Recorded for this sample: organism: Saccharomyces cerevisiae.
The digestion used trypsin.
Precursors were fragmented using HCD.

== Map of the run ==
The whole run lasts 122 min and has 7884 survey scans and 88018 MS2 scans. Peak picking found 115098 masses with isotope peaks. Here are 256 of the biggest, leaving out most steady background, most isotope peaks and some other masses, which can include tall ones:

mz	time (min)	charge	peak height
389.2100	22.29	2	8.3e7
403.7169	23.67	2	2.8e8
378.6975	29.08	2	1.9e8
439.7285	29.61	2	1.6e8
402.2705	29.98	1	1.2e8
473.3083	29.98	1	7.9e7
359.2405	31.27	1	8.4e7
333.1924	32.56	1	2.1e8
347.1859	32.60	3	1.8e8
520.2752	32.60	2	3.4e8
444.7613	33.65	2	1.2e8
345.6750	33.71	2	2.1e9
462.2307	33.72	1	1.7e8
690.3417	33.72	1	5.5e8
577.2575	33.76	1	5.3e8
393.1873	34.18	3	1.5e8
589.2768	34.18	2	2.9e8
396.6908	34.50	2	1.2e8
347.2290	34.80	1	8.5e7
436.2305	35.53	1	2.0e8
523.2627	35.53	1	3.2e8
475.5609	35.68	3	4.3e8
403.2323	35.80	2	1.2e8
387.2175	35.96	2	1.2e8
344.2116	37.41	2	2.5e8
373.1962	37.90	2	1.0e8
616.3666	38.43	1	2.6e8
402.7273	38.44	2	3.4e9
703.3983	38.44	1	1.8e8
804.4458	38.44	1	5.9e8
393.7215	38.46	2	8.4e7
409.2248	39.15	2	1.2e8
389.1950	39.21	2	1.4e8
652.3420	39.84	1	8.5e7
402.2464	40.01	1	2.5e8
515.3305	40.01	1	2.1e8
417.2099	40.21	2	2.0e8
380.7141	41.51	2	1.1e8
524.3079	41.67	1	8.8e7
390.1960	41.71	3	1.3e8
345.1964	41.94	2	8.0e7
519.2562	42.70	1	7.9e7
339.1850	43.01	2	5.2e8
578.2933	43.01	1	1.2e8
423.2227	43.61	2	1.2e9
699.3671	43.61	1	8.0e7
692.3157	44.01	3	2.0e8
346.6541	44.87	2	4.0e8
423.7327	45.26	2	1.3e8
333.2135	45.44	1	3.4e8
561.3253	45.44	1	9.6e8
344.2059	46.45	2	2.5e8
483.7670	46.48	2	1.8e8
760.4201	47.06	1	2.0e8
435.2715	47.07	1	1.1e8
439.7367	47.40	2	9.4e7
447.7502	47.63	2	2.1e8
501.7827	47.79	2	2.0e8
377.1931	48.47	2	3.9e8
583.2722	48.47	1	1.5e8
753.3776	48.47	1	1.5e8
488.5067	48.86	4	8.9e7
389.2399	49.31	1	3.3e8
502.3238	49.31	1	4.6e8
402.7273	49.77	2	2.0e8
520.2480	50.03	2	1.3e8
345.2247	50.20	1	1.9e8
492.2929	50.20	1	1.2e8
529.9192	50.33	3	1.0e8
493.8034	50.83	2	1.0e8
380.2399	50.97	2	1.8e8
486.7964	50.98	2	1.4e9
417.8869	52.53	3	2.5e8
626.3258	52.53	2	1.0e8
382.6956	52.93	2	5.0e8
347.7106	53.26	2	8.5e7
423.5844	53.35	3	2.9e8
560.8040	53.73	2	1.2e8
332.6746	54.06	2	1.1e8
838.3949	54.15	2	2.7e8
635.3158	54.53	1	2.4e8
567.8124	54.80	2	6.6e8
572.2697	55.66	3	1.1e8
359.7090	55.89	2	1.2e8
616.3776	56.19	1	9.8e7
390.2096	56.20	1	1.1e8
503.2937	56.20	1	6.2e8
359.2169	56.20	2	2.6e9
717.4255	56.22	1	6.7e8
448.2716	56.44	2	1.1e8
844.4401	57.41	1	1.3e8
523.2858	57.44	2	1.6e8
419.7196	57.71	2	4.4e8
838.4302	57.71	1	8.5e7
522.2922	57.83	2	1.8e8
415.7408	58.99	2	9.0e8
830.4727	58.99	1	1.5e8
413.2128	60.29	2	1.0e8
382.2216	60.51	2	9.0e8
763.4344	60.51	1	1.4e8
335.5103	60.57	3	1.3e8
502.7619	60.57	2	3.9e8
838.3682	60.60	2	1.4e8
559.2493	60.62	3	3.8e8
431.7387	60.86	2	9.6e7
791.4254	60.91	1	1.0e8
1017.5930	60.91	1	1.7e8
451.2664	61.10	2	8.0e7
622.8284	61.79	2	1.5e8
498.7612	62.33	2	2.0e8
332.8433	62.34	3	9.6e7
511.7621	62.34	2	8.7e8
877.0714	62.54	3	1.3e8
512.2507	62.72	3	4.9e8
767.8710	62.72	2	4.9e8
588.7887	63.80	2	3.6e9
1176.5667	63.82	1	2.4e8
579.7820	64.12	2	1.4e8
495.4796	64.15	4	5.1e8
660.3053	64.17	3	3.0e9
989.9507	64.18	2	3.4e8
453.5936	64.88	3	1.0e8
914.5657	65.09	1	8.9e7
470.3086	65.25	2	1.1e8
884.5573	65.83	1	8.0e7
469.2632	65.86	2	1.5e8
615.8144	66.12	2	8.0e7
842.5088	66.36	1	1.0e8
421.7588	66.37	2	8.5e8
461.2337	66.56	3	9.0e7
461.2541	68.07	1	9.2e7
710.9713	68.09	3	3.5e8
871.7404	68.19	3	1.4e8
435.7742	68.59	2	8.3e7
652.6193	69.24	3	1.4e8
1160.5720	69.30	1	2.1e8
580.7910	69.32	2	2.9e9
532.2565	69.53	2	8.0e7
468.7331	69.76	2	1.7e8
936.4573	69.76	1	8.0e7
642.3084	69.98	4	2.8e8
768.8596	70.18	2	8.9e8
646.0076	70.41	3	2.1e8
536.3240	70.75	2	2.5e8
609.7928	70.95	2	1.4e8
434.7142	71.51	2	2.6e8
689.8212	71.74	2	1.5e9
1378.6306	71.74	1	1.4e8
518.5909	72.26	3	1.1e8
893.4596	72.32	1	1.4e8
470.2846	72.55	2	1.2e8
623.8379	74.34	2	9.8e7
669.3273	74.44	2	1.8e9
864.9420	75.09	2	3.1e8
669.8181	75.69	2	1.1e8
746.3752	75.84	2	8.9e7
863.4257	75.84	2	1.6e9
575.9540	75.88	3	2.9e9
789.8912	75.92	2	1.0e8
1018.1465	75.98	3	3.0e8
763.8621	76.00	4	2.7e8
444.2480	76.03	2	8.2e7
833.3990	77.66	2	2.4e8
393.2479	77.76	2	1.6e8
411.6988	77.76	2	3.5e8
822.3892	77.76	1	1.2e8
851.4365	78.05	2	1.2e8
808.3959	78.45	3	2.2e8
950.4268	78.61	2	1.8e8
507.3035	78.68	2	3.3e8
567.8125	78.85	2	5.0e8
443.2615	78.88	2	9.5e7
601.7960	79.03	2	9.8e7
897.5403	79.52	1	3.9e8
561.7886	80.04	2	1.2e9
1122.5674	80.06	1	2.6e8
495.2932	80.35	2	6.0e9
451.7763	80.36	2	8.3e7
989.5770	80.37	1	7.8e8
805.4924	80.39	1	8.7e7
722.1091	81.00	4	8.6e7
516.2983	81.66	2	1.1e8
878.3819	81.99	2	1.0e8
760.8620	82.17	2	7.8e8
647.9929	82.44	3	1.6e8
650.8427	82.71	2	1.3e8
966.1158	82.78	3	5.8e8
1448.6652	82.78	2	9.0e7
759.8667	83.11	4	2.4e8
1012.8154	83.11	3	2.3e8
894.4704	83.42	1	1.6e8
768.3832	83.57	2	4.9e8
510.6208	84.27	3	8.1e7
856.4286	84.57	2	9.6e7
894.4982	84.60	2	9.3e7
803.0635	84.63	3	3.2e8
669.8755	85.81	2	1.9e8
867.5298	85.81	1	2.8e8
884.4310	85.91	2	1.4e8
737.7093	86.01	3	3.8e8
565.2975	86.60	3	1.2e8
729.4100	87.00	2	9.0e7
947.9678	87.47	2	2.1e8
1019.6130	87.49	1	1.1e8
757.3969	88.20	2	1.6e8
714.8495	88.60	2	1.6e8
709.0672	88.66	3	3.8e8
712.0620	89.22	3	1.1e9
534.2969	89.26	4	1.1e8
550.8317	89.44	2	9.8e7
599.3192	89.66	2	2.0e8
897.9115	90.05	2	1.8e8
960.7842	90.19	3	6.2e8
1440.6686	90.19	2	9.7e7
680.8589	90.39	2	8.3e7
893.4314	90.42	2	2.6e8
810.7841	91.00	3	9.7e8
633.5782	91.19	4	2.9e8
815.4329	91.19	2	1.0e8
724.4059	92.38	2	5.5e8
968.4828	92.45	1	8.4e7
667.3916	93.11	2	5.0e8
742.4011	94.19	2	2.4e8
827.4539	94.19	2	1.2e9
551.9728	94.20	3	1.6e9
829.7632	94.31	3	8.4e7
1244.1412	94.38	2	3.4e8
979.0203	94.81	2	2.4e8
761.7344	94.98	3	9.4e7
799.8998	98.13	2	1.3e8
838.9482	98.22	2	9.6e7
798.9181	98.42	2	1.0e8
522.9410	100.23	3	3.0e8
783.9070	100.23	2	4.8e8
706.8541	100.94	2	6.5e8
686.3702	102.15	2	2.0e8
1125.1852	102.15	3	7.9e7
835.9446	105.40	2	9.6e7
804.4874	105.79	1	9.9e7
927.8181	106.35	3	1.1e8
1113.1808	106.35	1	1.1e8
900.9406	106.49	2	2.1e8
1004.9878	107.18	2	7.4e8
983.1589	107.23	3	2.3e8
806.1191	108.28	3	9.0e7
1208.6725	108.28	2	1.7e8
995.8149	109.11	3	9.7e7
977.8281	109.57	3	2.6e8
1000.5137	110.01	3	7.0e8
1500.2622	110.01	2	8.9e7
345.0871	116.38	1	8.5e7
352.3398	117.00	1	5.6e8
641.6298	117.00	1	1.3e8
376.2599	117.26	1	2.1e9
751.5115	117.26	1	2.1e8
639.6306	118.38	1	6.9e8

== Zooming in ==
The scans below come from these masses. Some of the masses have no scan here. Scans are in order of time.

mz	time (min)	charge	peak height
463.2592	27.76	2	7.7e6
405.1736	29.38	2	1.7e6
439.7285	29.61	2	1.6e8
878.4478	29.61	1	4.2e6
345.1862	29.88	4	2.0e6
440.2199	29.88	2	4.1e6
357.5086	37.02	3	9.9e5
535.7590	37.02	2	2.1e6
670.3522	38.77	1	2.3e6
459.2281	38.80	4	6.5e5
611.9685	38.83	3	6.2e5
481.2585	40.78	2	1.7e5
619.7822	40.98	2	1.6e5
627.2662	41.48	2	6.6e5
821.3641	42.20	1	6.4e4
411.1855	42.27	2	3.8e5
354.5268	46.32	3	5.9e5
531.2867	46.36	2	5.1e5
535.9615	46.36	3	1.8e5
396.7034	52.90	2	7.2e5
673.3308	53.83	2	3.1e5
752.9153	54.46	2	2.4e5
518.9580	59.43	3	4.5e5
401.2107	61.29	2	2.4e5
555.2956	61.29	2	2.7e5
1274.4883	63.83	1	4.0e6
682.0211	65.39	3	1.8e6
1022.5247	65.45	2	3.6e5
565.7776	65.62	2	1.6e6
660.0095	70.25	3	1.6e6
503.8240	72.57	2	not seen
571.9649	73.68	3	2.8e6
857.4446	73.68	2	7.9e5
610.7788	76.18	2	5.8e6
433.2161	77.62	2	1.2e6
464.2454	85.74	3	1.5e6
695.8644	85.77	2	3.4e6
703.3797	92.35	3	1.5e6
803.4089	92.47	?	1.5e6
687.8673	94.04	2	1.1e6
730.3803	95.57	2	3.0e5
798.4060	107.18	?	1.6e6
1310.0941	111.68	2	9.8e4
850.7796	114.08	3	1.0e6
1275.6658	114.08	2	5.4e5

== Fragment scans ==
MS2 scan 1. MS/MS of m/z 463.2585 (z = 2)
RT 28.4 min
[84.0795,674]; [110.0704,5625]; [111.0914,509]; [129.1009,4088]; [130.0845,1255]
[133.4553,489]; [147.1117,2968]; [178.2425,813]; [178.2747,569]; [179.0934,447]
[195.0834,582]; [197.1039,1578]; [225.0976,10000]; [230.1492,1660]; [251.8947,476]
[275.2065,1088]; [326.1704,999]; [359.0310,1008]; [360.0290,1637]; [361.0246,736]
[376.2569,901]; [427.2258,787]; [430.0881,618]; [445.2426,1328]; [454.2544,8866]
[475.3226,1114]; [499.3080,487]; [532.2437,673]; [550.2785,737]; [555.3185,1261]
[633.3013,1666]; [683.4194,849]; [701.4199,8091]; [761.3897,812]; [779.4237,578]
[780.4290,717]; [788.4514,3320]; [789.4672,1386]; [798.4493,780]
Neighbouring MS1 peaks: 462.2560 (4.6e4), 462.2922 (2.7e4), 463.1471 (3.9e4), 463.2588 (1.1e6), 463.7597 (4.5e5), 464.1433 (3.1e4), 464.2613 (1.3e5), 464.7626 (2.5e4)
Identified fragments: {"b2": 225.0976, "prec-H2O++": 454.2544, "y6": 701.4199, "immonium H": 110.0704, "y1-H2O": 129.1009, "y7": 788.4514, "y1": 147.1117, "b6-H2O": 633.3013, "int TK": 230.1492, "a2": 197.1039, "y1-NH3": 130.0845, "y4": 475.3226, "y2": 275.2065, "int PEV": 326.1704, "y3": 376.2569, "y6-H2O": 683.4194, "b7-H2O": 761.3897, "immonium K-NH3": 84.0795, "b5-H2O": 532.2437}
Interpretation: HSPEVTKK
ID confidence: firm, 99%

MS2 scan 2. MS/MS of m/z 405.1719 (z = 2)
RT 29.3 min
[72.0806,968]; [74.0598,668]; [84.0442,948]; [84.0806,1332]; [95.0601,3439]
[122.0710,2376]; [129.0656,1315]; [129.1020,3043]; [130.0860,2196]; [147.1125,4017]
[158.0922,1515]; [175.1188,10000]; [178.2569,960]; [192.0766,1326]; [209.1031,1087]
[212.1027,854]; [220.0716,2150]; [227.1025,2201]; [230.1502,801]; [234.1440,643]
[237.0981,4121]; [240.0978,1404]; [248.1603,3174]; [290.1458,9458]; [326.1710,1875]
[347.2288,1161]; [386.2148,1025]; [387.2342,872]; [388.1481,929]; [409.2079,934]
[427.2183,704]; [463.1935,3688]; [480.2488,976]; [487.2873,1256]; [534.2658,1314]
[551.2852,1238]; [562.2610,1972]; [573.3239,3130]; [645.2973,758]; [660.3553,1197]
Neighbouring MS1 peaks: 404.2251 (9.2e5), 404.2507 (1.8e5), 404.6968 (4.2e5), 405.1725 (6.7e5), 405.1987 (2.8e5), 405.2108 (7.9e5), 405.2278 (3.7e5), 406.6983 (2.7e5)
Identified fragments: no ion series assigned
Interpretation: none found

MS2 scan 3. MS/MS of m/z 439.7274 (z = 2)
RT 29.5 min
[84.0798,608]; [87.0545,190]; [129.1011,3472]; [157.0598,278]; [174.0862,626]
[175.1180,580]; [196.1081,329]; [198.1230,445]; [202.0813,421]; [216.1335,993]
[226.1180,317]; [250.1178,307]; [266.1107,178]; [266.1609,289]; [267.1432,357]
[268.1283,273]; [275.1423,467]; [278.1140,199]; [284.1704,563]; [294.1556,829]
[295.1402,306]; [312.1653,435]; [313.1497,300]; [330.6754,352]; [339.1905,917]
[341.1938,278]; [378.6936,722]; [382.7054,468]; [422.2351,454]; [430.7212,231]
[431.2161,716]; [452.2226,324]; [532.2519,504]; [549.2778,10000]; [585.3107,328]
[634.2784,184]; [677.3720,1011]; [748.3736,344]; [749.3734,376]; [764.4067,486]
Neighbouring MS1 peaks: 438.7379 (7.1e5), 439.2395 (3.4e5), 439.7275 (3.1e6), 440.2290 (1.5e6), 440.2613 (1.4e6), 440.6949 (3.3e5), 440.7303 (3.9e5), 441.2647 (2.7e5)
Identified fragments: {"y4": 549.2778, "y5": 677.3720, "int SK": 216.1335, "y5++": 339.1905, "prec-NH3++": 431.2161, "a2": 174.0862, "immonium K-NH3": 84.0798, "y1": 175.1180, "y4-NH3": 532.2519, "y6": 764.4067, "y6++": 382.7054, "y4++": 275.1423, "int SK-H2O": 198.1230, "b3-H2O": 312.1653, "b2": 202.0813, "y5-NH3++": 330.6754, "y3": 452.2226, "int NY-CO": 250.1178, "b3-NH3": 313.1497, "prec-H2O++": 430.7212, "int NY": 278.1140, "a1": 87.0545}
Interpretation: NSKPNYR
ID confidence: firm, 99%

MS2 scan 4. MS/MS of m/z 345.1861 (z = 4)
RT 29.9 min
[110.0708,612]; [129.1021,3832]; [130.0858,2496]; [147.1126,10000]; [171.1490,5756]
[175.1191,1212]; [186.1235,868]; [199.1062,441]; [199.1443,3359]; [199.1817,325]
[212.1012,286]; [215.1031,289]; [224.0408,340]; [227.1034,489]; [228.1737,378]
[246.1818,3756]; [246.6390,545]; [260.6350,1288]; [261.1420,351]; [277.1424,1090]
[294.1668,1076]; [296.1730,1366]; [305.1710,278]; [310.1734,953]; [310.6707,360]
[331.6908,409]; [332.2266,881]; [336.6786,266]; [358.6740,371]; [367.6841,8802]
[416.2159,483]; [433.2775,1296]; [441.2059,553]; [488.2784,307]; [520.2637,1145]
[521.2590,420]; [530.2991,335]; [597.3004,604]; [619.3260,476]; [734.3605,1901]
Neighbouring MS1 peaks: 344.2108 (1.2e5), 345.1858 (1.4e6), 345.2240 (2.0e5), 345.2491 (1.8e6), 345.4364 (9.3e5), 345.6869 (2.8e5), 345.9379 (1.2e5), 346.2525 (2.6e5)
Identified fragments: {"y1": 147.1126, "b6++": 367.6841, "y1-H2O": 129.1021, "y1-NH3": 130.0858, "b6": 734.3605, "y4": 433.2775, "b4++": 260.6350, "b4": 520.2637, "b2-NH3": 277.1424, "b2": 294.1668, "b5++": 310.1734, "y3": 332.2266, "int GK": 186.1235, "immonium H": 110.0708, "int PE": 227.1034, "b7++": 416.2159, "b5": 619.3260, "int PE-CO": 199.1062, "b6-H2O++": 358.6740, "y5-NH3": 530.2991, "int VD": 215.1031, "int PN": 212.1012}
Interpretation: HRPEVDPNTGKK
ID confidence: firm, 99%

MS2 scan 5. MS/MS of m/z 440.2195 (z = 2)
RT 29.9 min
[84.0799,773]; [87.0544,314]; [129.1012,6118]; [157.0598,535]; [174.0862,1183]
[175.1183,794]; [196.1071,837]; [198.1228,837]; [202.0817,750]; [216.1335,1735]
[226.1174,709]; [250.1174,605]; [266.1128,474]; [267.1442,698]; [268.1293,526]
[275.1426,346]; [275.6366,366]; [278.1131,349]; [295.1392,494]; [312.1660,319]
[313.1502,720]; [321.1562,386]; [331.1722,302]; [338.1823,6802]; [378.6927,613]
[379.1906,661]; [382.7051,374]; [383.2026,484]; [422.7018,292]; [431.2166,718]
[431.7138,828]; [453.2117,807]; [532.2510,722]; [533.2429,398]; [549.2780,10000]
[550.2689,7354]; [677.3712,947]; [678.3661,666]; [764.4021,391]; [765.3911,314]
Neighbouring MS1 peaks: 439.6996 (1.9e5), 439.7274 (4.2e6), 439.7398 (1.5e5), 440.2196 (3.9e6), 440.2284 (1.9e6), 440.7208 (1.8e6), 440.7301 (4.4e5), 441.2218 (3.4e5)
Against scan 3, this peptide measures about 0.98 Da heavier. The peaks in common include scan 3's b2 and y1. Moved by the same mass, divided by the ion's charge: scan 3's y3 to 453.2117, y4 to 550.2689, y4++ to 275.6366, y5 to 678.3661, y6 to 765.3911.
Identified fragments: {"y4": 550.2689, "y2": 338.1823, "int SK": 216.1335, "a2": 174.0862, "int SK-H2O": 198.1228, "prec-NH3++": 431.7138, "y3": 453.2117, "y1": 175.1183, "immonium K-NH3": 84.0799, "b2": 202.0817, "y4-H2O": 532.2510, "b3-NH3": 313.1502, "prec-H2O++": 431.2166, "y5": 678.3661, "y6++": 383.2026, "y4-NH3": 533.2429, "y2-NH3": 321.1562, "y4++": 275.6366, "b3-H2O": 312.1660, "a1": 87.0544, "y6": 765.3911, "y5-NH3++": 331.1722}
Interpretation: NSKPN[Deamidated]YR
ID confidence: firm, 99%

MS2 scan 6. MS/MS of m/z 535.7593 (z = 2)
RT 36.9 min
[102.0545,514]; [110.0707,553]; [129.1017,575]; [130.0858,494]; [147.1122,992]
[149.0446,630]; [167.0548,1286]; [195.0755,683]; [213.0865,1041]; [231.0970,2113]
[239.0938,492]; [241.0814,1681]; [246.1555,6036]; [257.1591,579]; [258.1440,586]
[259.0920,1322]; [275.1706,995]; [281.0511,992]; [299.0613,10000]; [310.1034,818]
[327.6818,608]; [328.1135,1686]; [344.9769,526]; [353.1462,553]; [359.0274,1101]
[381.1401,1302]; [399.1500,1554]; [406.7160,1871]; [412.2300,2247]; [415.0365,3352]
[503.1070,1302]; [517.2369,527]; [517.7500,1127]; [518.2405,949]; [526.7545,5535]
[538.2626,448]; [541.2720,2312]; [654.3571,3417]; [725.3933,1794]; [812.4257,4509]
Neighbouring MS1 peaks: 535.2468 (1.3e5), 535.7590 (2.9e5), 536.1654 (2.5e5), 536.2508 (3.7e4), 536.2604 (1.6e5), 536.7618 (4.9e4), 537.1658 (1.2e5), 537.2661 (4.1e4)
Identified fragments: {"prec-H2O++": 526.7545, "y7": 812.4257, "y5": 654.3571, "y4": 541.2720, "y3": 412.2300, "a2": 231.0970, "y7++": 406.7160, "y6": 725.3933, "b3-H2O": 328.1135, "b2-H2O": 241.0814, "b4-H2O": 399.1500, "b2": 259.0920, "y2": 275.1706, "y1": 147.1122, "y5++": 327.6818, "y2-NH3": 258.1440, "y2-H2O": 257.1591, "y1-H2O": 129.1017, "immonium H": 110.0707, "a1": 102.0545, "y1-NH3": 130.0858}
Interpretation: EESALEHQK
ID confidence: firm, 99%

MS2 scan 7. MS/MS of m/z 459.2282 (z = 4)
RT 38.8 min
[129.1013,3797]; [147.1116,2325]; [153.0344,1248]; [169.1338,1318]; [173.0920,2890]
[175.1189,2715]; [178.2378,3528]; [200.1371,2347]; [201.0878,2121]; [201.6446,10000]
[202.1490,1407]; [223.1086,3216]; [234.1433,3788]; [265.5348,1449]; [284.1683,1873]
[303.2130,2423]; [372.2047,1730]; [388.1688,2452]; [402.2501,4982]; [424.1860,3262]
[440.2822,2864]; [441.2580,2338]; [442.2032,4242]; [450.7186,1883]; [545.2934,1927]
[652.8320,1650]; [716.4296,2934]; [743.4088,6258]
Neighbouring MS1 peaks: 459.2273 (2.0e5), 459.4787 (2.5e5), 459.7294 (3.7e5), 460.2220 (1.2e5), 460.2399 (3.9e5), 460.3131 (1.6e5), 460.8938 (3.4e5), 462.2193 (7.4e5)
Identified fragments: {"y3++": 201.6446, "y6": 743.4088, "a2": 223.1086, "y1": 175.1189, "b3": 388.1688, "y2": 303.2130, "y9++": 545.2934, "y6++": 372.2047, "y11++": 652.8320}
Interpretation: SYHAASQM[Oxidation]AKPEDVKR
ID confidence: good, 90%

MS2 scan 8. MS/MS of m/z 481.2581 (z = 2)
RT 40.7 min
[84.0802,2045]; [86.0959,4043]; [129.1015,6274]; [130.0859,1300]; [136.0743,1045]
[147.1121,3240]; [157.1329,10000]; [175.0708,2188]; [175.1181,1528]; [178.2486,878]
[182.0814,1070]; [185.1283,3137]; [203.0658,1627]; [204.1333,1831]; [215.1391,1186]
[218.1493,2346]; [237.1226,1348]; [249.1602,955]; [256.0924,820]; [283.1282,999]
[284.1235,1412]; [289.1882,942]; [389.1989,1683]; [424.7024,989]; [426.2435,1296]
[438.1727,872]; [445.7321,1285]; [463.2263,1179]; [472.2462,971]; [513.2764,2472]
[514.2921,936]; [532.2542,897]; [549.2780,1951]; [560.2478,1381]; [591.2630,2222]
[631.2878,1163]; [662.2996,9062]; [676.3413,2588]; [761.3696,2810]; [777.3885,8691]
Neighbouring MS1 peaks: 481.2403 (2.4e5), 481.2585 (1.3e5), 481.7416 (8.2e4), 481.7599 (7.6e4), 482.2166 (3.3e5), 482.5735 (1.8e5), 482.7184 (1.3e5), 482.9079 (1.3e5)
Identified fragments: {"a2": 157.1329, "y7": 777.3885, "y1-H2O": 129.1015, "immonium L/I": 86.0959, "y1": 147.1121, "b2": 185.1283, "y6": 676.3413, "y5": 513.2764, "y2": 218.1493, "immonium K-NH3": 84.0802, "y7++": 389.1989, "y1-NH3": 130.0859, "y4": 426.2435, "y8++": 445.7321, "int IT": 215.1391, "immonium Y": 136.0743, "prec-H2O++": 472.2462, "y3": 289.1882}
Interpretation: AITYSHAAK
ID confidence: firm, 99%

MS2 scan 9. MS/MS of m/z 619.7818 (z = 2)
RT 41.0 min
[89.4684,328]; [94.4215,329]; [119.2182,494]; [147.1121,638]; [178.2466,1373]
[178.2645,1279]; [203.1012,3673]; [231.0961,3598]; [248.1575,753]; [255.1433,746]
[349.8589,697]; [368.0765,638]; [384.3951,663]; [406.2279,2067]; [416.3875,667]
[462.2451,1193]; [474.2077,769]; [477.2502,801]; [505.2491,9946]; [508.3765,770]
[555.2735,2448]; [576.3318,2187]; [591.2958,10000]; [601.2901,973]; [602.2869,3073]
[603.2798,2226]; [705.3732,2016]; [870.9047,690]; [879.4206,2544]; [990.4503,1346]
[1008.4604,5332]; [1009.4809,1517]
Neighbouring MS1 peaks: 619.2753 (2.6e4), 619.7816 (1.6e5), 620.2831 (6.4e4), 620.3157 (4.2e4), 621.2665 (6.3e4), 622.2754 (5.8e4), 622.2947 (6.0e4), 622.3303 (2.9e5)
Identified fragments: {"y8": 1008.4604, "a2": 203.1012, "b2": 231.0961, "y7": 879.4206, "y5": 576.3318, "y4": 406.2279, "y6": 705.3732, "y8-H2O": 990.4503, "y2": 248.1575, "y1": 147.1121}
Interpretation: TEEC[+71.0371]EK[+42.0106]ASTK
ID confidence: tentative, 40%
Close rivals: none of these (tentative, 60%)

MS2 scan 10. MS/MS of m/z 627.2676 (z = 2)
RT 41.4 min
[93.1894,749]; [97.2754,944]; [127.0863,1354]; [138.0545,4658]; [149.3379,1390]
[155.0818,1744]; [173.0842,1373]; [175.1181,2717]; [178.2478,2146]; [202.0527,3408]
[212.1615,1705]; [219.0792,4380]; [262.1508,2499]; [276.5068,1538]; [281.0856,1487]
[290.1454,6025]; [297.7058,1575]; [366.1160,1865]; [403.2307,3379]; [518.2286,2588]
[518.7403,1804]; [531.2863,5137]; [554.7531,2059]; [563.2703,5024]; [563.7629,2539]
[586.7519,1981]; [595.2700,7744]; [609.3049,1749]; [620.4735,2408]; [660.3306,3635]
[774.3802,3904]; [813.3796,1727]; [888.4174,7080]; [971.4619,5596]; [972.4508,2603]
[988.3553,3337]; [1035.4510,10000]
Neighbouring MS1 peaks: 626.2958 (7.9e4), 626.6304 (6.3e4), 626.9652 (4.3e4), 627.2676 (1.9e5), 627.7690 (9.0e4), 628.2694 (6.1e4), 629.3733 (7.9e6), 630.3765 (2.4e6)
Identified fragments: {"y8": 1035.4510, "prec-CH4SO++": 595.2700, "y7": 888.4174, "y2": 290.1454, "y4": 531.2863, "b2": 219.0792, "y6": 774.3802, "y5": 660.3306, "y3": 403.2307, "y1": 175.1181, "y8++": 518.2286, "b3": 366.1160, "b2-CH4SO": 155.0818}
Interpretation: AM[Oxidation]M[Oxidation]NNEQIDR
ID confidence: firm, 99%

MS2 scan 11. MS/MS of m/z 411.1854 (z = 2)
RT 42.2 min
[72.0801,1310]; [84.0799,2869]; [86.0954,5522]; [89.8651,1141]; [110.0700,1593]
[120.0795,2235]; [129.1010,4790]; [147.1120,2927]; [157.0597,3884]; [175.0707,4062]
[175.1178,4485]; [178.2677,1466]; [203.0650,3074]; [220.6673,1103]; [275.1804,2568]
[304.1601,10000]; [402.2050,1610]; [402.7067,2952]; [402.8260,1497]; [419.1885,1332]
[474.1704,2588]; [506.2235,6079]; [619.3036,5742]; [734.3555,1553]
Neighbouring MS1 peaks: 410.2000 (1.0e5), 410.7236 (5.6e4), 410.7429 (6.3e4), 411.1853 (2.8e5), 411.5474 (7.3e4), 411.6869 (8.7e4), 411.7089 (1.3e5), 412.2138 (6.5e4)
Identified fragments: {"y2": 304.1601, "y4": 506.2235, "y5": 619.3036, "immonium L/I": 86.0954, "y1": 175.1178, "a2": 175.0707, "b2": 203.0650, "y3": 419.1885}
Interpretation: SDLSDER
ID confidence: firm, 99%

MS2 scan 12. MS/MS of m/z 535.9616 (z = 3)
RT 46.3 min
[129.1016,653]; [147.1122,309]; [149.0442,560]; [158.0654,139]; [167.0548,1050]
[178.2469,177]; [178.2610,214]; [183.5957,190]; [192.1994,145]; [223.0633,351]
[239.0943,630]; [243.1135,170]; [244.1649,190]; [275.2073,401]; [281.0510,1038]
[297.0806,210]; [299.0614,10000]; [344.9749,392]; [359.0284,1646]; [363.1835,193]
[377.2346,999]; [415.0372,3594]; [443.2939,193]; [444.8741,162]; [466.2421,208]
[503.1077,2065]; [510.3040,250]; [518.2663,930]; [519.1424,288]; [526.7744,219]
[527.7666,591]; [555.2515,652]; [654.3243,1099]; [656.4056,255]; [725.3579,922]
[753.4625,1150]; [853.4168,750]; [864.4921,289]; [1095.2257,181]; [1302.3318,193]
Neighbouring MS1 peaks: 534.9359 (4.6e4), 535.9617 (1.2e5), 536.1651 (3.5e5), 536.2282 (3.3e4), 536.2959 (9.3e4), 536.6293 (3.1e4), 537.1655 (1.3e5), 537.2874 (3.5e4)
Identified fragments: {"y8": 753.4625, "b6": 654.3243, "y8++": 377.2346, "b7": 725.3579, "b8": 853.4168, "y1-H2O": 129.1016, "b5": 555.2515, "y1": 147.1122, "y9-NH3": 864.4921, "y7": 656.4056, "int PGGVAK": 510.3040, "b7++": 363.1835, "y4": 443.2939, "y2": 244.1649}
Interpretation: RPDADVAQPGGVAKPK
ID confidence: firm, 99%

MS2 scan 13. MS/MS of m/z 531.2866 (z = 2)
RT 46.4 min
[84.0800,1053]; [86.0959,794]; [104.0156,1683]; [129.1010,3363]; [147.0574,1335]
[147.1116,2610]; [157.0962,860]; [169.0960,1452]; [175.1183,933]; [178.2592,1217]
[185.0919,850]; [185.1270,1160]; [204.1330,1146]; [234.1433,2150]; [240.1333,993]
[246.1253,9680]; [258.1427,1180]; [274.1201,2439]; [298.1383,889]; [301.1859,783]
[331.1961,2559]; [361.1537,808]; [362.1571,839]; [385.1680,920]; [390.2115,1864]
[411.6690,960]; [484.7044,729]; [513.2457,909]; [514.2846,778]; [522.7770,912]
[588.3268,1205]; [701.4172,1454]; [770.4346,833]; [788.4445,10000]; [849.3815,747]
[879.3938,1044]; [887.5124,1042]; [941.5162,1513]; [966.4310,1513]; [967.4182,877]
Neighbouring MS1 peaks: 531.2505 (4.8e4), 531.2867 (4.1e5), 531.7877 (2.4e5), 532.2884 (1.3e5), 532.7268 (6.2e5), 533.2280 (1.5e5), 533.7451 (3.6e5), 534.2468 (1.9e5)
Identified fragments: {"y7": 788.4445, "a2": 246.1253, "y1-H2O": 129.1010, "y1": 147.1116, "y3": 331.1961, "b2": 274.1201, "y2": 234.1433, "y6": 701.4172, "a1": 147.0574, "y5": 588.3268, "int EK": 258.1427, "immonium K-NH3": 84.0800, "y8": 887.5124, "int EK-H2O": 240.1333, "int PS-CO": 157.0962, "int PS": 185.0919, "y7-H2O": 770.4346, "b3": 361.1537, "immonium L/I": 86.0959}
Interpretation: C[+71.0371]VSIEKPSK
ID confidence: good, 90%

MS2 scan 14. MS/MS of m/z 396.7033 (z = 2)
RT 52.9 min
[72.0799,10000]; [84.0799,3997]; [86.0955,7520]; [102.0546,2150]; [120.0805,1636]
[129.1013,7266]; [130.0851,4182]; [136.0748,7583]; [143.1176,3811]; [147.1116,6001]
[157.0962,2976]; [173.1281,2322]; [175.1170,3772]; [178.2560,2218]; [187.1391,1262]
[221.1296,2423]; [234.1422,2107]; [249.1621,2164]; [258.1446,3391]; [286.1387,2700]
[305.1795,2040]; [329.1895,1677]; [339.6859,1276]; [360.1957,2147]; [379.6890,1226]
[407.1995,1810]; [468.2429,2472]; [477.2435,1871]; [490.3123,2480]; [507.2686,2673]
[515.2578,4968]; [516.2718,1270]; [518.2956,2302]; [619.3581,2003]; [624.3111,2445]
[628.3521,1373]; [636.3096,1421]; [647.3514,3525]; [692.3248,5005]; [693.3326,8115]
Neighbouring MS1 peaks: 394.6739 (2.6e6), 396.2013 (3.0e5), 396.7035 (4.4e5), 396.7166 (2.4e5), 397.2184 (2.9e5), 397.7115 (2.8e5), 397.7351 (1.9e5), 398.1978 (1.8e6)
Identified fragments: {"immonium V": 72.0799, "y6": 693.3326, "a2": 129.1013, "y1": 175.1170, "a3": 258.1446, "b2": 157.0962, "b3": 286.1387, "y4": 507.2686, "immonium E": 102.0546, "y3": 360.1957, "immonium F": 120.0805, "y5": 636.3096}
Interpretation: VGEFGQR
ID confidence: good, 95%

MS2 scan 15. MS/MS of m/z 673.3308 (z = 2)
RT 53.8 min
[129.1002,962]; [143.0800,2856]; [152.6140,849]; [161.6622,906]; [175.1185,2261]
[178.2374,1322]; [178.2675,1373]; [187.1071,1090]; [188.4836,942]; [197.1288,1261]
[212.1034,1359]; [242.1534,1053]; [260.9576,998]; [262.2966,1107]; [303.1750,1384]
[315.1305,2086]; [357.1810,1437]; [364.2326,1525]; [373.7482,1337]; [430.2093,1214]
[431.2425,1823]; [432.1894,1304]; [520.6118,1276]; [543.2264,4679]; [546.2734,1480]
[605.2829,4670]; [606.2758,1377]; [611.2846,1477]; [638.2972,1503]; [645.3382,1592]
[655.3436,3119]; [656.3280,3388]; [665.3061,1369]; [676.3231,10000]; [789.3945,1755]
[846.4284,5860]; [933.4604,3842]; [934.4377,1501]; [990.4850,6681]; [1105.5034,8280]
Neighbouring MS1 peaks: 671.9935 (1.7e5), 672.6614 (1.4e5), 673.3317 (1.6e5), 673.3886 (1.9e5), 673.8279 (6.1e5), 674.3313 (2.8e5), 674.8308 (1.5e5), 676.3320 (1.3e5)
Identified fragments: {"y5": 676.3231, "y9": 990.4850, "y7": 846.4284, "y4": 605.2829, "y8": 933.4604, "b2": 143.0800, "y1": 175.1185, "y3": 431.2425, "y6": 789.3945, "y2": 303.1750, "b3": 242.1534}
Interpretation: AAVNGSGIAC[+71.0371]QQR
ID confidence: good, 90%

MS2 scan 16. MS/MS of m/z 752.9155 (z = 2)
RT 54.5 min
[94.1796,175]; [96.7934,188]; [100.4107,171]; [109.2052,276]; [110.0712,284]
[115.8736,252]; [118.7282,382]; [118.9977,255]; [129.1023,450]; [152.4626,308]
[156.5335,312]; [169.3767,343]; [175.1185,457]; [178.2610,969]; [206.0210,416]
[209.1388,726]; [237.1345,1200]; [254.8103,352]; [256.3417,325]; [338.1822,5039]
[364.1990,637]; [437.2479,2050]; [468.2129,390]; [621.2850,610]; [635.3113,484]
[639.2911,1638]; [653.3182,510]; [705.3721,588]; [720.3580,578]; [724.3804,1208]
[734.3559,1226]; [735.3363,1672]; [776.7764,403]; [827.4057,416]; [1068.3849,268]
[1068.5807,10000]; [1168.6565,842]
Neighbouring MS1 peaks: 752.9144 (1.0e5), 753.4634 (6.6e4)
Identified fragments: no ion series assigned
Interpretation: unassigned

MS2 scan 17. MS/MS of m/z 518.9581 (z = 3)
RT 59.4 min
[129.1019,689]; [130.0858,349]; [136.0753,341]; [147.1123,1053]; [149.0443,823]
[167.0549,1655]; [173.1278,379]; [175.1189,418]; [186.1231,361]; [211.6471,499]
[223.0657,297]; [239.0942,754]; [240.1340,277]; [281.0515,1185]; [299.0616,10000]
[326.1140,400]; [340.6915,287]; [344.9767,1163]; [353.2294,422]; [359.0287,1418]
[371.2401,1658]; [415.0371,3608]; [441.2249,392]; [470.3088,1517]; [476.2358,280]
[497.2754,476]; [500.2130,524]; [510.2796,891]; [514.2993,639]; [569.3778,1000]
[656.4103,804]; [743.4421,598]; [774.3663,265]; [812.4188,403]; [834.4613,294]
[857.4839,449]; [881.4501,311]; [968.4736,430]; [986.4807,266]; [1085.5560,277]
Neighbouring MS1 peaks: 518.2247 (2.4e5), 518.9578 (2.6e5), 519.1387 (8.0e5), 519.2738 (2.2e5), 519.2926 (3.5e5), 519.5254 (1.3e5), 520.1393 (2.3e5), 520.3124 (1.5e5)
Identified fragments: {"y3": 371.2401, "y4": 470.3088, "y5": 569.3778, "y6": 656.4103, "b5": 514.2993, "y7": 743.4421, "b5-NH3": 497.2754, "y8": 857.4839, "b10-H2O": 968.4736, "y3-H2O": 353.2294, "y1": 175.1189, "b8": 812.4188, "b9-H2O++": 441.2249, "b2": 186.1231, "b9-H2O": 881.4501, "b7-H2O++": 340.6915, "b11": 1085.5560, "b10": 986.4807}
Interpretation: KGTINPSNSSVVPVR
ID confidence: firm, 99%

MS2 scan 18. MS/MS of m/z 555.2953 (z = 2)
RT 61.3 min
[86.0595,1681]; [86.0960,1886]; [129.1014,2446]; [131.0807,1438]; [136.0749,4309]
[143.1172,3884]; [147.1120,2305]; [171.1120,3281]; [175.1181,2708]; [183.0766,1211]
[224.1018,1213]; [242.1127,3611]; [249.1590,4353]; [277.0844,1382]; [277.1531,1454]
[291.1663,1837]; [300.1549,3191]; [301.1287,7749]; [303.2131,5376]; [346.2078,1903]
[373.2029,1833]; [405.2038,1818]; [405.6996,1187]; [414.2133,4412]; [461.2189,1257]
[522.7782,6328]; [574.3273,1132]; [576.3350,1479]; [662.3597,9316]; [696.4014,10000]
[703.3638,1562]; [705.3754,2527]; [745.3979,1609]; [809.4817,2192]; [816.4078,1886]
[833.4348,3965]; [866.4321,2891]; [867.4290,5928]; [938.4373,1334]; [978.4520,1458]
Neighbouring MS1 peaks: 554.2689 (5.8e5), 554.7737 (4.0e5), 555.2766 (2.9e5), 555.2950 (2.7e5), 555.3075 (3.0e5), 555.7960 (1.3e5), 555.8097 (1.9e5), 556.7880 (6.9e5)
Identified fragments: {"a2": 249.1590, "immonium Y": 136.0749, "y8": 833.4348, "y7": 705.3754, "y1-H2O": 129.1014, "y1": 147.1120, "immonium L/I": 86.0960, "y8-NH3": 816.4078, "y3": 291.1663, "y6": 576.3350, "b2": 277.1531}
Interpretation: YLQETAISGK
ID confidence: firm, 99%

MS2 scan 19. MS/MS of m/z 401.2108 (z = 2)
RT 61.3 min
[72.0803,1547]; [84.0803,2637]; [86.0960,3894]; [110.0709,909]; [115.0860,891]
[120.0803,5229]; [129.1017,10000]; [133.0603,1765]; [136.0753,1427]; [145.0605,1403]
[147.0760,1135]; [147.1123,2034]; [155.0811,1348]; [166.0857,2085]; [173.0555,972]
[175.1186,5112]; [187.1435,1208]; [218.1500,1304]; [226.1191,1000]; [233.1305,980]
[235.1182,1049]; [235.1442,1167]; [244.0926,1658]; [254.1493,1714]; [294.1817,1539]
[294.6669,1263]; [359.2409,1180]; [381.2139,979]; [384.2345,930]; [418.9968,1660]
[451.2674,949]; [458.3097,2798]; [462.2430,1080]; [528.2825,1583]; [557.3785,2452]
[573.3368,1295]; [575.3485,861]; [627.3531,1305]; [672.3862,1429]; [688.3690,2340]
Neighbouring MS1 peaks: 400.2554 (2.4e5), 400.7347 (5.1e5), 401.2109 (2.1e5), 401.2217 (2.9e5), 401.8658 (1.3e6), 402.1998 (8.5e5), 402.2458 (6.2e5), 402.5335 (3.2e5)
Identified fragments: {"y1-H2O": 129.1017, "immonium F": 120.0803, "immonium K-NH3": 84.0803, "y1": 147.1123, "y4": 528.2825, "immonium V": 72.0803, "immonium Y": 136.0753, "y5": 627.3531, "y2": 218.1500, "a2": 147.0760, "y3": 381.2139}
Interpretation: SSVFYAK
ID confidence: firm, 99%

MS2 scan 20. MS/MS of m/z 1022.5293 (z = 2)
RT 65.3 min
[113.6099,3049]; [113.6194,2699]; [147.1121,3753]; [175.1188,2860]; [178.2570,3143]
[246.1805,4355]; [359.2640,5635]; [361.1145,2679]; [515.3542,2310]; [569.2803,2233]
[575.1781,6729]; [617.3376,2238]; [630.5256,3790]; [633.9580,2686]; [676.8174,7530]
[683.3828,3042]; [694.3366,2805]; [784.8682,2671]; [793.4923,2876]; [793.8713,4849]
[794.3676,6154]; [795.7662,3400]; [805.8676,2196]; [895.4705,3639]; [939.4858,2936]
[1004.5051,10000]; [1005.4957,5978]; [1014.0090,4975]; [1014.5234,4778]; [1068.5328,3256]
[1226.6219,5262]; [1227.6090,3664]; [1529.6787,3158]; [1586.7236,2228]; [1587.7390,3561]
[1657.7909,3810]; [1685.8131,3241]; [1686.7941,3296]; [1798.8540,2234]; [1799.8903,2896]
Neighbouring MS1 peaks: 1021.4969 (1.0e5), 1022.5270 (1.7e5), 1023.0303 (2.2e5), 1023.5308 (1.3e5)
Identified fragments: {"b15++ iso1": 794.3676, "y3": 359.2640, "b12": 1226.6219, "prec-NH3++": 1014.0090, "b15++": 793.8713, "y2": 246.1805, "a16": 1657.7909, "y1": 147.1121, "y15-NH3": 1587.7390, "b10": 1068.5328, "b16": 1685.8131, "b14": 1529.6787, "b7": 683.3828, "b9": 939.4858, "int C[+71.0371]EG": 361.1145, "b15-H2O++": 784.8682, "y5": 515.3542, "b17": 1798.8540, "b11-H2O++": 569.2803, "b15": 1586.7236}
Interpretation: RPSVTAAQQESAC[+71.0371]EGVLVK
ID confidence: good, 90%

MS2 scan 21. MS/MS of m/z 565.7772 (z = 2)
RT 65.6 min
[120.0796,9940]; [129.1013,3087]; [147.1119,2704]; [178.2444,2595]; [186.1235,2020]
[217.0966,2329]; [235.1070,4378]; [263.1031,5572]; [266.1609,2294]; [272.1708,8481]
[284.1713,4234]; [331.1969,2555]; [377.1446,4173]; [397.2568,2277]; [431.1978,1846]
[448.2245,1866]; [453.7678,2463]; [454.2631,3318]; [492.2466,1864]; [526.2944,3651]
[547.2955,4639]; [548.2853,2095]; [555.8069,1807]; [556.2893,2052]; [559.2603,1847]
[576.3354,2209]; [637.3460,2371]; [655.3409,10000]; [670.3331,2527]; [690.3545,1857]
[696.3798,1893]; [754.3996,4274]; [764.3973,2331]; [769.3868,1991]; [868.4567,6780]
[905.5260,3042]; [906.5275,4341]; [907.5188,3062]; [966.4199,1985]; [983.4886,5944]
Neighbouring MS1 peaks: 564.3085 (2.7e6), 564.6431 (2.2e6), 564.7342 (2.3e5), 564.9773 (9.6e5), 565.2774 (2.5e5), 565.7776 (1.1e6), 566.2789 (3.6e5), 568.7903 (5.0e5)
Identified fragments: {"y5": 655.3409, "immonium F": 120.0796, "y7": 868.4567, "y8": 983.4886, "b2": 263.1031, "a2": 235.1070, "y6": 754.3996, "y2": 284.1713, "b3": 377.1446, "y4": 526.2944, "y1-H2O": 129.1013, "y1": 147.1119, "y2-H2O": 266.1609, "y3": 397.2568, "b8-H2O": 966.4199, "y8++": 492.2466}
Interpretation: FDNVEELHK
ID confidence: firm, 99%

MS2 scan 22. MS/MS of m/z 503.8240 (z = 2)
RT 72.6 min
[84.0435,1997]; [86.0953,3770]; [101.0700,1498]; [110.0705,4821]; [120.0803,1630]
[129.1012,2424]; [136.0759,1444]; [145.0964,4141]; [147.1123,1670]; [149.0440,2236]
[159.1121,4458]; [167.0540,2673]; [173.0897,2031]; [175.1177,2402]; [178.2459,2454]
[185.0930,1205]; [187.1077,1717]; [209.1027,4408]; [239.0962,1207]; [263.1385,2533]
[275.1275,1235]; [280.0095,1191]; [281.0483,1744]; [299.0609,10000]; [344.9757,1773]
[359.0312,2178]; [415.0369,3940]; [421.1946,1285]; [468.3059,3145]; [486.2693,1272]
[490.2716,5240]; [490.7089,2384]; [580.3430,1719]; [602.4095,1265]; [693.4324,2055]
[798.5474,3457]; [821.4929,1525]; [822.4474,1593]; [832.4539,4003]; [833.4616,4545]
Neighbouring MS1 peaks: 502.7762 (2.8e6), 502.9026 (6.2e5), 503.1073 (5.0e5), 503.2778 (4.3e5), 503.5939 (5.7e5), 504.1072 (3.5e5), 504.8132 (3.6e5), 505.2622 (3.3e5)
Identified fragments: {"immonium H": 110.0705, "b2": 209.1027, "immonium L/I": 86.0953, "y8": 798.5474, "y9++": 468.3059, "y1-H2O": 129.1012, "y1": 147.1123}
Interpretation: AHAGLIILAK
ID confidence: good, 90%

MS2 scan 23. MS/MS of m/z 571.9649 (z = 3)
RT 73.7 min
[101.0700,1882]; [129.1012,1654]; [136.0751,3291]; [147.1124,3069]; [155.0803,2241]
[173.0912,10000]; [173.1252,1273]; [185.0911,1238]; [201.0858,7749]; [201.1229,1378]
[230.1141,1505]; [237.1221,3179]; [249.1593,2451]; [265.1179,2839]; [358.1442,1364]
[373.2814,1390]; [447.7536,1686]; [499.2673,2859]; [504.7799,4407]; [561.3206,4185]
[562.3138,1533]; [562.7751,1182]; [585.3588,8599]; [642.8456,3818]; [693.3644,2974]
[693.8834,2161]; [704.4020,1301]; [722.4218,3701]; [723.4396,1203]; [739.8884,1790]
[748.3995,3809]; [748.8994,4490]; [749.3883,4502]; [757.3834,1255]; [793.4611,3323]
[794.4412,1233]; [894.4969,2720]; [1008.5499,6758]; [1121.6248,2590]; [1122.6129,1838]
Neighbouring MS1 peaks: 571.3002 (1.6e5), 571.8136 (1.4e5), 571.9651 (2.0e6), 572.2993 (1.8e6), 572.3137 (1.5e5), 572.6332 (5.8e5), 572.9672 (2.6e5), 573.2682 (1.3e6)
Identified fragments: {"a2": 173.0912, "y5": 585.3588, "b2": 201.0858, "y9": 1008.5499, "y13-NH3++": 748.8994, "y9++": 504.7799, "y10++": 561.3206, "y11++": 642.8456, "y13-H2O++": 748.3995, "y6": 722.4218, "y7": 793.4611, "immonium Y": 136.0751, "int TY-CO": 237.1221, "y1": 147.1124, "y12++": 693.3644, "int TY": 265.1179, "y8": 894.4969, "y10": 1121.6248, "immonium Q": 101.0700, "y8++": 447.7536, "y1-H2O": 129.1012, "int QT": 230.1141, "y3": 373.2814, "y6-H2O": 704.4020}
Interpretation: AEQTYINTAHPDLLK
ID confidence: firm, 99%

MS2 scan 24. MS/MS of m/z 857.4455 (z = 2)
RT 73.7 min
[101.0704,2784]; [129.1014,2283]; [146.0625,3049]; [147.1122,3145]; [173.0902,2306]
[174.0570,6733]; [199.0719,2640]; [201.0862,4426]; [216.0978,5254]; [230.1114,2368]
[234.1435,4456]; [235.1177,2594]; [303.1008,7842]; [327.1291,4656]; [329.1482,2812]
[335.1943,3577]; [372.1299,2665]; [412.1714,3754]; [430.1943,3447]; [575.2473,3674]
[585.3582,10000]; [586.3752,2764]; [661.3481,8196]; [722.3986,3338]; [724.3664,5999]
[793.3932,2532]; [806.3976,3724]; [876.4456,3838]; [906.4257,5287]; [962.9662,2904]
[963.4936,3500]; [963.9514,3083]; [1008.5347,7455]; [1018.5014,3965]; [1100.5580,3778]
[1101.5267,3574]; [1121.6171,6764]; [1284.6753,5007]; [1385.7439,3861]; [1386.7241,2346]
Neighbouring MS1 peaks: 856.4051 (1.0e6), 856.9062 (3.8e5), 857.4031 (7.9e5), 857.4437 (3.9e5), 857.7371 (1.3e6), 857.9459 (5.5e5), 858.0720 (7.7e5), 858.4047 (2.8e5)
Same neutral mass as scan 23, at another charge and at about the same time. The peaks in common include that scan's b2, y1, y5, y9 and y10.
Identified fragments: {"y5": 585.3582, "y9": 1008.5347, "y10": 1121.6171, "y11": 1284.6753, "b2": 201.0862, "y12": 1385.7439, "b5-H2O": 575.2473, "b4": 430.1943, "y1": 147.1122, "b3": 329.1482, "immonium Q": 101.0704, "a2": 173.0902, "y1-H2O": 129.1014}
Interpretation: AEQTYINTAHPDLLK
ID confidence: firm, 99%

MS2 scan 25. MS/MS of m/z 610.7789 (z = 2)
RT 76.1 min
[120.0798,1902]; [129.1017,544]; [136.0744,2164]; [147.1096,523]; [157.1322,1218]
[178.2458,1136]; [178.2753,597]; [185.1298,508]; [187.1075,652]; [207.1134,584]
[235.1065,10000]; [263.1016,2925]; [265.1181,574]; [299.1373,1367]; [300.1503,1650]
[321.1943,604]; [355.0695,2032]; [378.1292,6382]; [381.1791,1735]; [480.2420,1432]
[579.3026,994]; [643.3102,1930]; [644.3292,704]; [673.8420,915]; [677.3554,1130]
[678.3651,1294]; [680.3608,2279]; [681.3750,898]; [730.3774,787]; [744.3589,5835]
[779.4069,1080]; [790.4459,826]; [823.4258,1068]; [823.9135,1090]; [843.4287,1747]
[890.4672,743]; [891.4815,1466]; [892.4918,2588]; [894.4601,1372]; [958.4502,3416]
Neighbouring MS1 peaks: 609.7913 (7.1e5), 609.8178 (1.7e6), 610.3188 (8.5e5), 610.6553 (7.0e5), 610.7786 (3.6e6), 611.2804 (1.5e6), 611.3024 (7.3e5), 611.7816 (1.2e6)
Identified fragments: {"a2": 235.1065, "b3": 378.1292, "y6": 744.3589, "y8": 958.4502, "b2": 263.1016, "y6-CH4SO": 680.3608, "immonium Y": 136.0744, "y5": 643.3102, "immonium F": 120.0798, "y7": 843.4287, "y3": 381.1791, "y4": 480.2420, "y8-CH4SO": 894.4601, "int TY": 265.1181, "y1-H2O": 129.1017}
Interpretation: DFDVTYVM[Oxidation]SK
ID confidence: firm, 99%

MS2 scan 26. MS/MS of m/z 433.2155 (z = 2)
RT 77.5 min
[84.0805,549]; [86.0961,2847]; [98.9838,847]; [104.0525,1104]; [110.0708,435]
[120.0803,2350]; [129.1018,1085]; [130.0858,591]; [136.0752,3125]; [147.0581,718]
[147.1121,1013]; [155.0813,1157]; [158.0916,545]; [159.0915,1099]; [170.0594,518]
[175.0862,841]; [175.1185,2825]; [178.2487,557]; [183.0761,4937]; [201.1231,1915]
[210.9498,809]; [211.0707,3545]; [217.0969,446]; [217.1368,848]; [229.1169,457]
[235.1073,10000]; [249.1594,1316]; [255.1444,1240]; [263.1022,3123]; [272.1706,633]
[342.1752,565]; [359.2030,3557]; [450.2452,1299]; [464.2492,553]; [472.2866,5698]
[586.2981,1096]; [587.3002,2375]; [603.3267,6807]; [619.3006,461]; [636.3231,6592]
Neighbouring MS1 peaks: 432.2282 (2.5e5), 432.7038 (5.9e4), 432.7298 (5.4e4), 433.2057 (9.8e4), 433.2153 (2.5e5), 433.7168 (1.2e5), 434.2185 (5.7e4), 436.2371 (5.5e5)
Identified fragments: {"a2": 235.1073, "y5": 603.3267, "y4": 472.2866, "y3": 359.2030, "b2": 263.1022, "immonium L/I": 86.0961, "y1": 175.1185, "immonium F": 120.0803, "int IS": 201.1231, "y2-NH3": 255.1444, "immonium M": 104.0525, "y5-NH3": 586.2981, "y2": 272.1706, "y3-NH3": 342.1752, "y1-NH3": 158.0916}
Interpretation: DFMISPR
ID confidence: firm, 99%

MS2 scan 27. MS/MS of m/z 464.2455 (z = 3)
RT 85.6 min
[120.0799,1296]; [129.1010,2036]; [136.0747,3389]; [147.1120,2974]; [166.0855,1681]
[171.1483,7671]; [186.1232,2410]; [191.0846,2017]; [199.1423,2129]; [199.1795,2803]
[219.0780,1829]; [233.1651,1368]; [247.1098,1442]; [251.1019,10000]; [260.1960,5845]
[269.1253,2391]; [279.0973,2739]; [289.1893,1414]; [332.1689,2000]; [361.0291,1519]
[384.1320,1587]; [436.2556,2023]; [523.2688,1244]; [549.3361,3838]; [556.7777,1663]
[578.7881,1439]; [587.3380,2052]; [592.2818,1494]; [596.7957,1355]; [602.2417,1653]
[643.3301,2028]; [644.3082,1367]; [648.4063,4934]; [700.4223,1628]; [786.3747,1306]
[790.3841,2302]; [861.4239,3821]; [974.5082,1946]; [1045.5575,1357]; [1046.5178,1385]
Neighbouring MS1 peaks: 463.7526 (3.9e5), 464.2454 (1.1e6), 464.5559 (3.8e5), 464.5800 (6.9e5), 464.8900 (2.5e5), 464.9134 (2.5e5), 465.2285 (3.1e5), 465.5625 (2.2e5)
Identified fragments: {"a2": 171.1483, "y2": 260.1960, "y7": 861.4239, "y1": 147.1120, "y6": 790.3841, "b2": 199.1423, "y1-H2O": 129.1010, "y5": 643.3301, "y8": 974.5082, "int HMD": 384.1320, "y9": 1045.5575, "y10++": 596.7957, "immonium F": 120.0799, "y9++": 523.2688}
Interpretation: VVM[Oxidation]ALAFHMDIK
ID confidence: firm, 99%

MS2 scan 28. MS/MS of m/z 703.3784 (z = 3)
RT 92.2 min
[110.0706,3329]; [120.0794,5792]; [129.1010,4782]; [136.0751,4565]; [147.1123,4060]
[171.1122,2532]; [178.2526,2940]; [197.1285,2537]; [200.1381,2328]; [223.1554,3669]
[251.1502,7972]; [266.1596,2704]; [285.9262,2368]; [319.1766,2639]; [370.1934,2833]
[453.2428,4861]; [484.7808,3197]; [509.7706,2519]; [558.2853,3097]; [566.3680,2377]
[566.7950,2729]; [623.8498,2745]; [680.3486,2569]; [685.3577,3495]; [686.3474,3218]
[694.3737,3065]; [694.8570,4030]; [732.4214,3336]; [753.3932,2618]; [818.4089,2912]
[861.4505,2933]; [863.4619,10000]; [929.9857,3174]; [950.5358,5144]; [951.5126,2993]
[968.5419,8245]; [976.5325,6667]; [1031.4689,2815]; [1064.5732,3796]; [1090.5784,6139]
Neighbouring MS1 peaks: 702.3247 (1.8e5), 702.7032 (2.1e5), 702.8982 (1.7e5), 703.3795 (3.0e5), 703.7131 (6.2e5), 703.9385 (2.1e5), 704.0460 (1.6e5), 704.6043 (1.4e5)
Identified fragments: {"y7": 863.4619, "b2": 251.1502, "y8": 976.5325, "y9": 1090.5784, "b7++": 453.2428, "y1-H2O": 129.1010, "immonium Y": 136.0751, "y1": 147.1123, "a2": 223.1554, "y6": 732.4214, "immonium H": 110.0706, "b9-NH3++": 558.2853, "b3-H2O": 370.1934, "b9++": 566.7950, "int HK": 266.1596, "b12++": 753.3932, "b11-NH3++": 680.3486, "b8++": 509.7706}
Interpretation: HLHKPYEINLMEELTLK
ID confidence: firm, 99%

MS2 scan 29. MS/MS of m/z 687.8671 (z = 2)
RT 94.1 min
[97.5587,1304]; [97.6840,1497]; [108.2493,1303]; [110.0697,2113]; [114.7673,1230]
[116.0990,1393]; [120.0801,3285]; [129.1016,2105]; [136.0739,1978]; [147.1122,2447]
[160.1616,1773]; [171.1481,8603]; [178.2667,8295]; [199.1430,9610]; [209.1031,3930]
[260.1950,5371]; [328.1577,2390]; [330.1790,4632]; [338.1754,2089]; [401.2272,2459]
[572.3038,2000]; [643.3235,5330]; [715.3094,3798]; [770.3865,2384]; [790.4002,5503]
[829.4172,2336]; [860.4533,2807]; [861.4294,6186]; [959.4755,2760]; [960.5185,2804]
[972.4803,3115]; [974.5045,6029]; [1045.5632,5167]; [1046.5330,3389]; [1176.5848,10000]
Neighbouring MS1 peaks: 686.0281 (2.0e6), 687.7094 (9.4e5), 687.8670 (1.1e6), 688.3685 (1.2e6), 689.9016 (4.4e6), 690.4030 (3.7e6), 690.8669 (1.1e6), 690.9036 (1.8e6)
Compared with scan 27, the neutral mass is about 16.00 Da lighter. Shared peaks include scan 27's b2, y1, y2, y5, y6, y7, y8 and y9.
Identified fragments: {"y10": 1176.5848, "b2": 199.1430, "a2": 171.1481, "y7": 861.4294, "y8": 974.5045, "y6": 790.4002, "y2": 260.1950, "y5": 643.3235, "y9": 1045.5632, "b3": 330.1790, "immonium F": 120.0801, "b4": 401.2272, "y1": 147.1122, "immonium H": 110.0697, "y1-H2O": 129.1016}
Interpretation: VVMALAFHMDIK
ID confidence: firm, 99%

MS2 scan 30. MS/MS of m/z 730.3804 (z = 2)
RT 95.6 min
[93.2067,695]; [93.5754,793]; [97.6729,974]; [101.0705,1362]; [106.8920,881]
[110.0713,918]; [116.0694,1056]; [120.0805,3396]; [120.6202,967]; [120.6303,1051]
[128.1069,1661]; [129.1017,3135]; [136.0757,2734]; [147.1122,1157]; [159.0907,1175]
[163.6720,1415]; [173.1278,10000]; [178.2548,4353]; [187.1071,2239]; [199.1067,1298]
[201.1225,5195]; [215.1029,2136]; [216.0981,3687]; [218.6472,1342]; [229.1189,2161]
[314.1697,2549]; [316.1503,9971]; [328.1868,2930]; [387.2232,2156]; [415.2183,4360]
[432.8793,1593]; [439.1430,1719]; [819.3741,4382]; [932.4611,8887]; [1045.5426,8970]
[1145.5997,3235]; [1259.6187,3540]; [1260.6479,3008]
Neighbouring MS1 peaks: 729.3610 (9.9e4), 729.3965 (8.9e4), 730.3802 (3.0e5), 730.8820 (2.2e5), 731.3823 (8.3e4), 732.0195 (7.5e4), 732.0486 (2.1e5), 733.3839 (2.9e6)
Identified fragments: {"a2": 173.1278, "b3": 316.1503, "y9": 1045.5426, "y8": 932.4611, "b2": 201.1225, "y7": 819.3741, "b4": 415.2183, "y11": 1259.6187, "y1-H2O": 129.1017, "int IDV": 328.1868, "int DV-CO": 187.1071, "int ID": 229.1189, "a4": 387.2232, "int DV": 215.1029, "y1": 147.1122}
Interpretation: SIDVILDDDLVDK
ID confidence: firm, 99%

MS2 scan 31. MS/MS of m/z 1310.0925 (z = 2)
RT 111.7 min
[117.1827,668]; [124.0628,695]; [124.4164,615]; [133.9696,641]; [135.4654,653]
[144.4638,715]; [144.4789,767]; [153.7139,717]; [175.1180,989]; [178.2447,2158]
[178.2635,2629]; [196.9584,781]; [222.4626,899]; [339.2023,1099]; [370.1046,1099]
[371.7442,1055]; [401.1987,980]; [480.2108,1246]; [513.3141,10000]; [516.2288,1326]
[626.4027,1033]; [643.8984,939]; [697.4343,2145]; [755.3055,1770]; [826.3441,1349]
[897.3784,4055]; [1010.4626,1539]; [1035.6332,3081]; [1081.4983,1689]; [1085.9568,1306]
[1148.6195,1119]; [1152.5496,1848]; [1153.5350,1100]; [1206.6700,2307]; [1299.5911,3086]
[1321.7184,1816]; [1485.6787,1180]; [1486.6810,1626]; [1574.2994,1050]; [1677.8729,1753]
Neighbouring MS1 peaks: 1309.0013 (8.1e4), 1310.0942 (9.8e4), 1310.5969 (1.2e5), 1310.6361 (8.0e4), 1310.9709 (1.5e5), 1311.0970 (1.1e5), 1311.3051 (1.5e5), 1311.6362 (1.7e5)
Identified fragments: {"y8": 897.3784, "y6": 755.3055, "y10": 1081.4983, "y13 iso1": 1486.6810, "y9": 1010.4626, "y7": 826.3441, "b5": 516.2288, "y4": 480.2108, "y13": 1485.6787, "b4": 401.1987}
Interpretation: ATLDDIFNDEWFAAIAAC[+71.0371]TMDSK
ID confidence: good, 90%

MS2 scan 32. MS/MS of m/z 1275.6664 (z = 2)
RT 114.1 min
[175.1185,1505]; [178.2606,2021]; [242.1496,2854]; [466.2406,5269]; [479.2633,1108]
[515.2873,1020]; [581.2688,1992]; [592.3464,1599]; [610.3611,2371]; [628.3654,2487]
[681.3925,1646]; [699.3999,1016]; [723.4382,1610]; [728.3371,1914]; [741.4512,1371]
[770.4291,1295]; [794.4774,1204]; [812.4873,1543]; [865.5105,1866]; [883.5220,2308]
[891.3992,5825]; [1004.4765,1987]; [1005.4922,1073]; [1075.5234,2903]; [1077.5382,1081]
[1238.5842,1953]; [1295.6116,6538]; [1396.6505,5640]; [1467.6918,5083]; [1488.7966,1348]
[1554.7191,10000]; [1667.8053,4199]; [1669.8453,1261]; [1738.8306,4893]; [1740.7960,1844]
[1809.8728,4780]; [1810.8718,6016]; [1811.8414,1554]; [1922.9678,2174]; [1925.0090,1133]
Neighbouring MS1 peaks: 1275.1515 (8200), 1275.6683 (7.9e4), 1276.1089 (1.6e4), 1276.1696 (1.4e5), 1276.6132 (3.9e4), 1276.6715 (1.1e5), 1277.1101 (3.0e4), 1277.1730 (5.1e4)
Identified fragments: {"y13": 1554.7191, "y10": 1295.6116, "y16 iso1": 1810.8718, "y6": 891.3992, "y11": 1396.6505, "y3": 466.2406, "y12": 1467.6918, "y15": 1738.8306, "y16": 1809.8728, "y14": 1667.8053, "y8": 1075.5234, "b3": 242.1496, "b7": 628.3654, "b7-H2O": 610.3611, "b10": 883.5220, "y17": 1922.9678, "y4": 581.2688, "y7": 1004.4765, "y9": 1238.5842, "y5": 728.3371, "b10-H2O": 865.5105, "b8-H2O": 723.4382, "b9": 812.4873, "y1": 175.1185, "b8": 741.4512, "b9-H2O": 794.4774}
Interpretation: GLAITTAIAALSATGYAIYFDYQR
ID confidence: firm, 99%

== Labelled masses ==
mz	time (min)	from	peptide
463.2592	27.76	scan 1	HSPEVTKK
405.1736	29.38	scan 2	no label
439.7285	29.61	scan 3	NSKPNYR
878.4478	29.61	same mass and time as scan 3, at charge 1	NSKPNYR
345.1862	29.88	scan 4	HRPEVDPNTGKK
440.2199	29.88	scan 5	NSKPN[Deamidated]YR
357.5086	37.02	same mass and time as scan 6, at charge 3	EESALEHQK
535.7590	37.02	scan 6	EESALEHQK
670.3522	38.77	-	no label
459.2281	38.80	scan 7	SYHAASQM[Oxidation]AKPEDVKR
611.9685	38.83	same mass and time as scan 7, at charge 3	SYHAASQM[Oxidation]AKPEDVKR
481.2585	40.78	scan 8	AITYSHAAK
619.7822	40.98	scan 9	TEEC[+71.0371]EK[+42.0106]ASTK (only a guess)
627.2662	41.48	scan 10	AM[Oxidation]M[Oxidation]NNEQIDR
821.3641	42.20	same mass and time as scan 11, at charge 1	SDLSDER
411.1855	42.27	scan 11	SDLSDER
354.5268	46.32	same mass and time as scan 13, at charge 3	C[+71.0371]VSIEKPSK
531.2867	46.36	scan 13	C[+71.0371]VSIEKPSK
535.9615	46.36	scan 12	RPDADVAQPGGVAKPK
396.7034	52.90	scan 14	VGEFGQR
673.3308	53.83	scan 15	AAVNGSGIAC[+71.0371]QQR
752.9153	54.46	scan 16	no label
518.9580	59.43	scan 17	KGTINPSNSSVVPVR
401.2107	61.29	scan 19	SSVFYAK
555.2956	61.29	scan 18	YLQETAISGK
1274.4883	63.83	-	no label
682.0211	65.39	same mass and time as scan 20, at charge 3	RPSVTAAQQESAC[+71.0371]EGVLVK
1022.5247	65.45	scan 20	RPSVTAAQQESAC[+71.0371]EGVLVK
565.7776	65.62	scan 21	FDNVEELHK
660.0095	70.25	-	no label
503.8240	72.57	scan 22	AHAGLIILAK
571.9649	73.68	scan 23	AEQTYINTAHPDLLK
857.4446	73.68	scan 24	AEQTYINTAHPDLLK
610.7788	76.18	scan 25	DFDVTYVM[Oxidation]SK
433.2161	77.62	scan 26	DFMISPR
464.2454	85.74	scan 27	VVM[Oxidation]ALAFHMDIK
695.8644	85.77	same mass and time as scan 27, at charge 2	VVM[Oxidation]ALAFHMDIK
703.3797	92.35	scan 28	HLHKPYEINLMEELTLK
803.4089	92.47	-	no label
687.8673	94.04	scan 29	VVMALAFHMDIK
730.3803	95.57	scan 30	SIDVILDDDLVDK
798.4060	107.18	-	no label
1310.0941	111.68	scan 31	ATLDDIFNDEWFAAIAAC[+71.0371]TMDSK
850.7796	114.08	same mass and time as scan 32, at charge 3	GLAITTAIAALSATGYAIYFDYQR
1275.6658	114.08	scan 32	GLAITTAIAALSATGYAIYFDYQR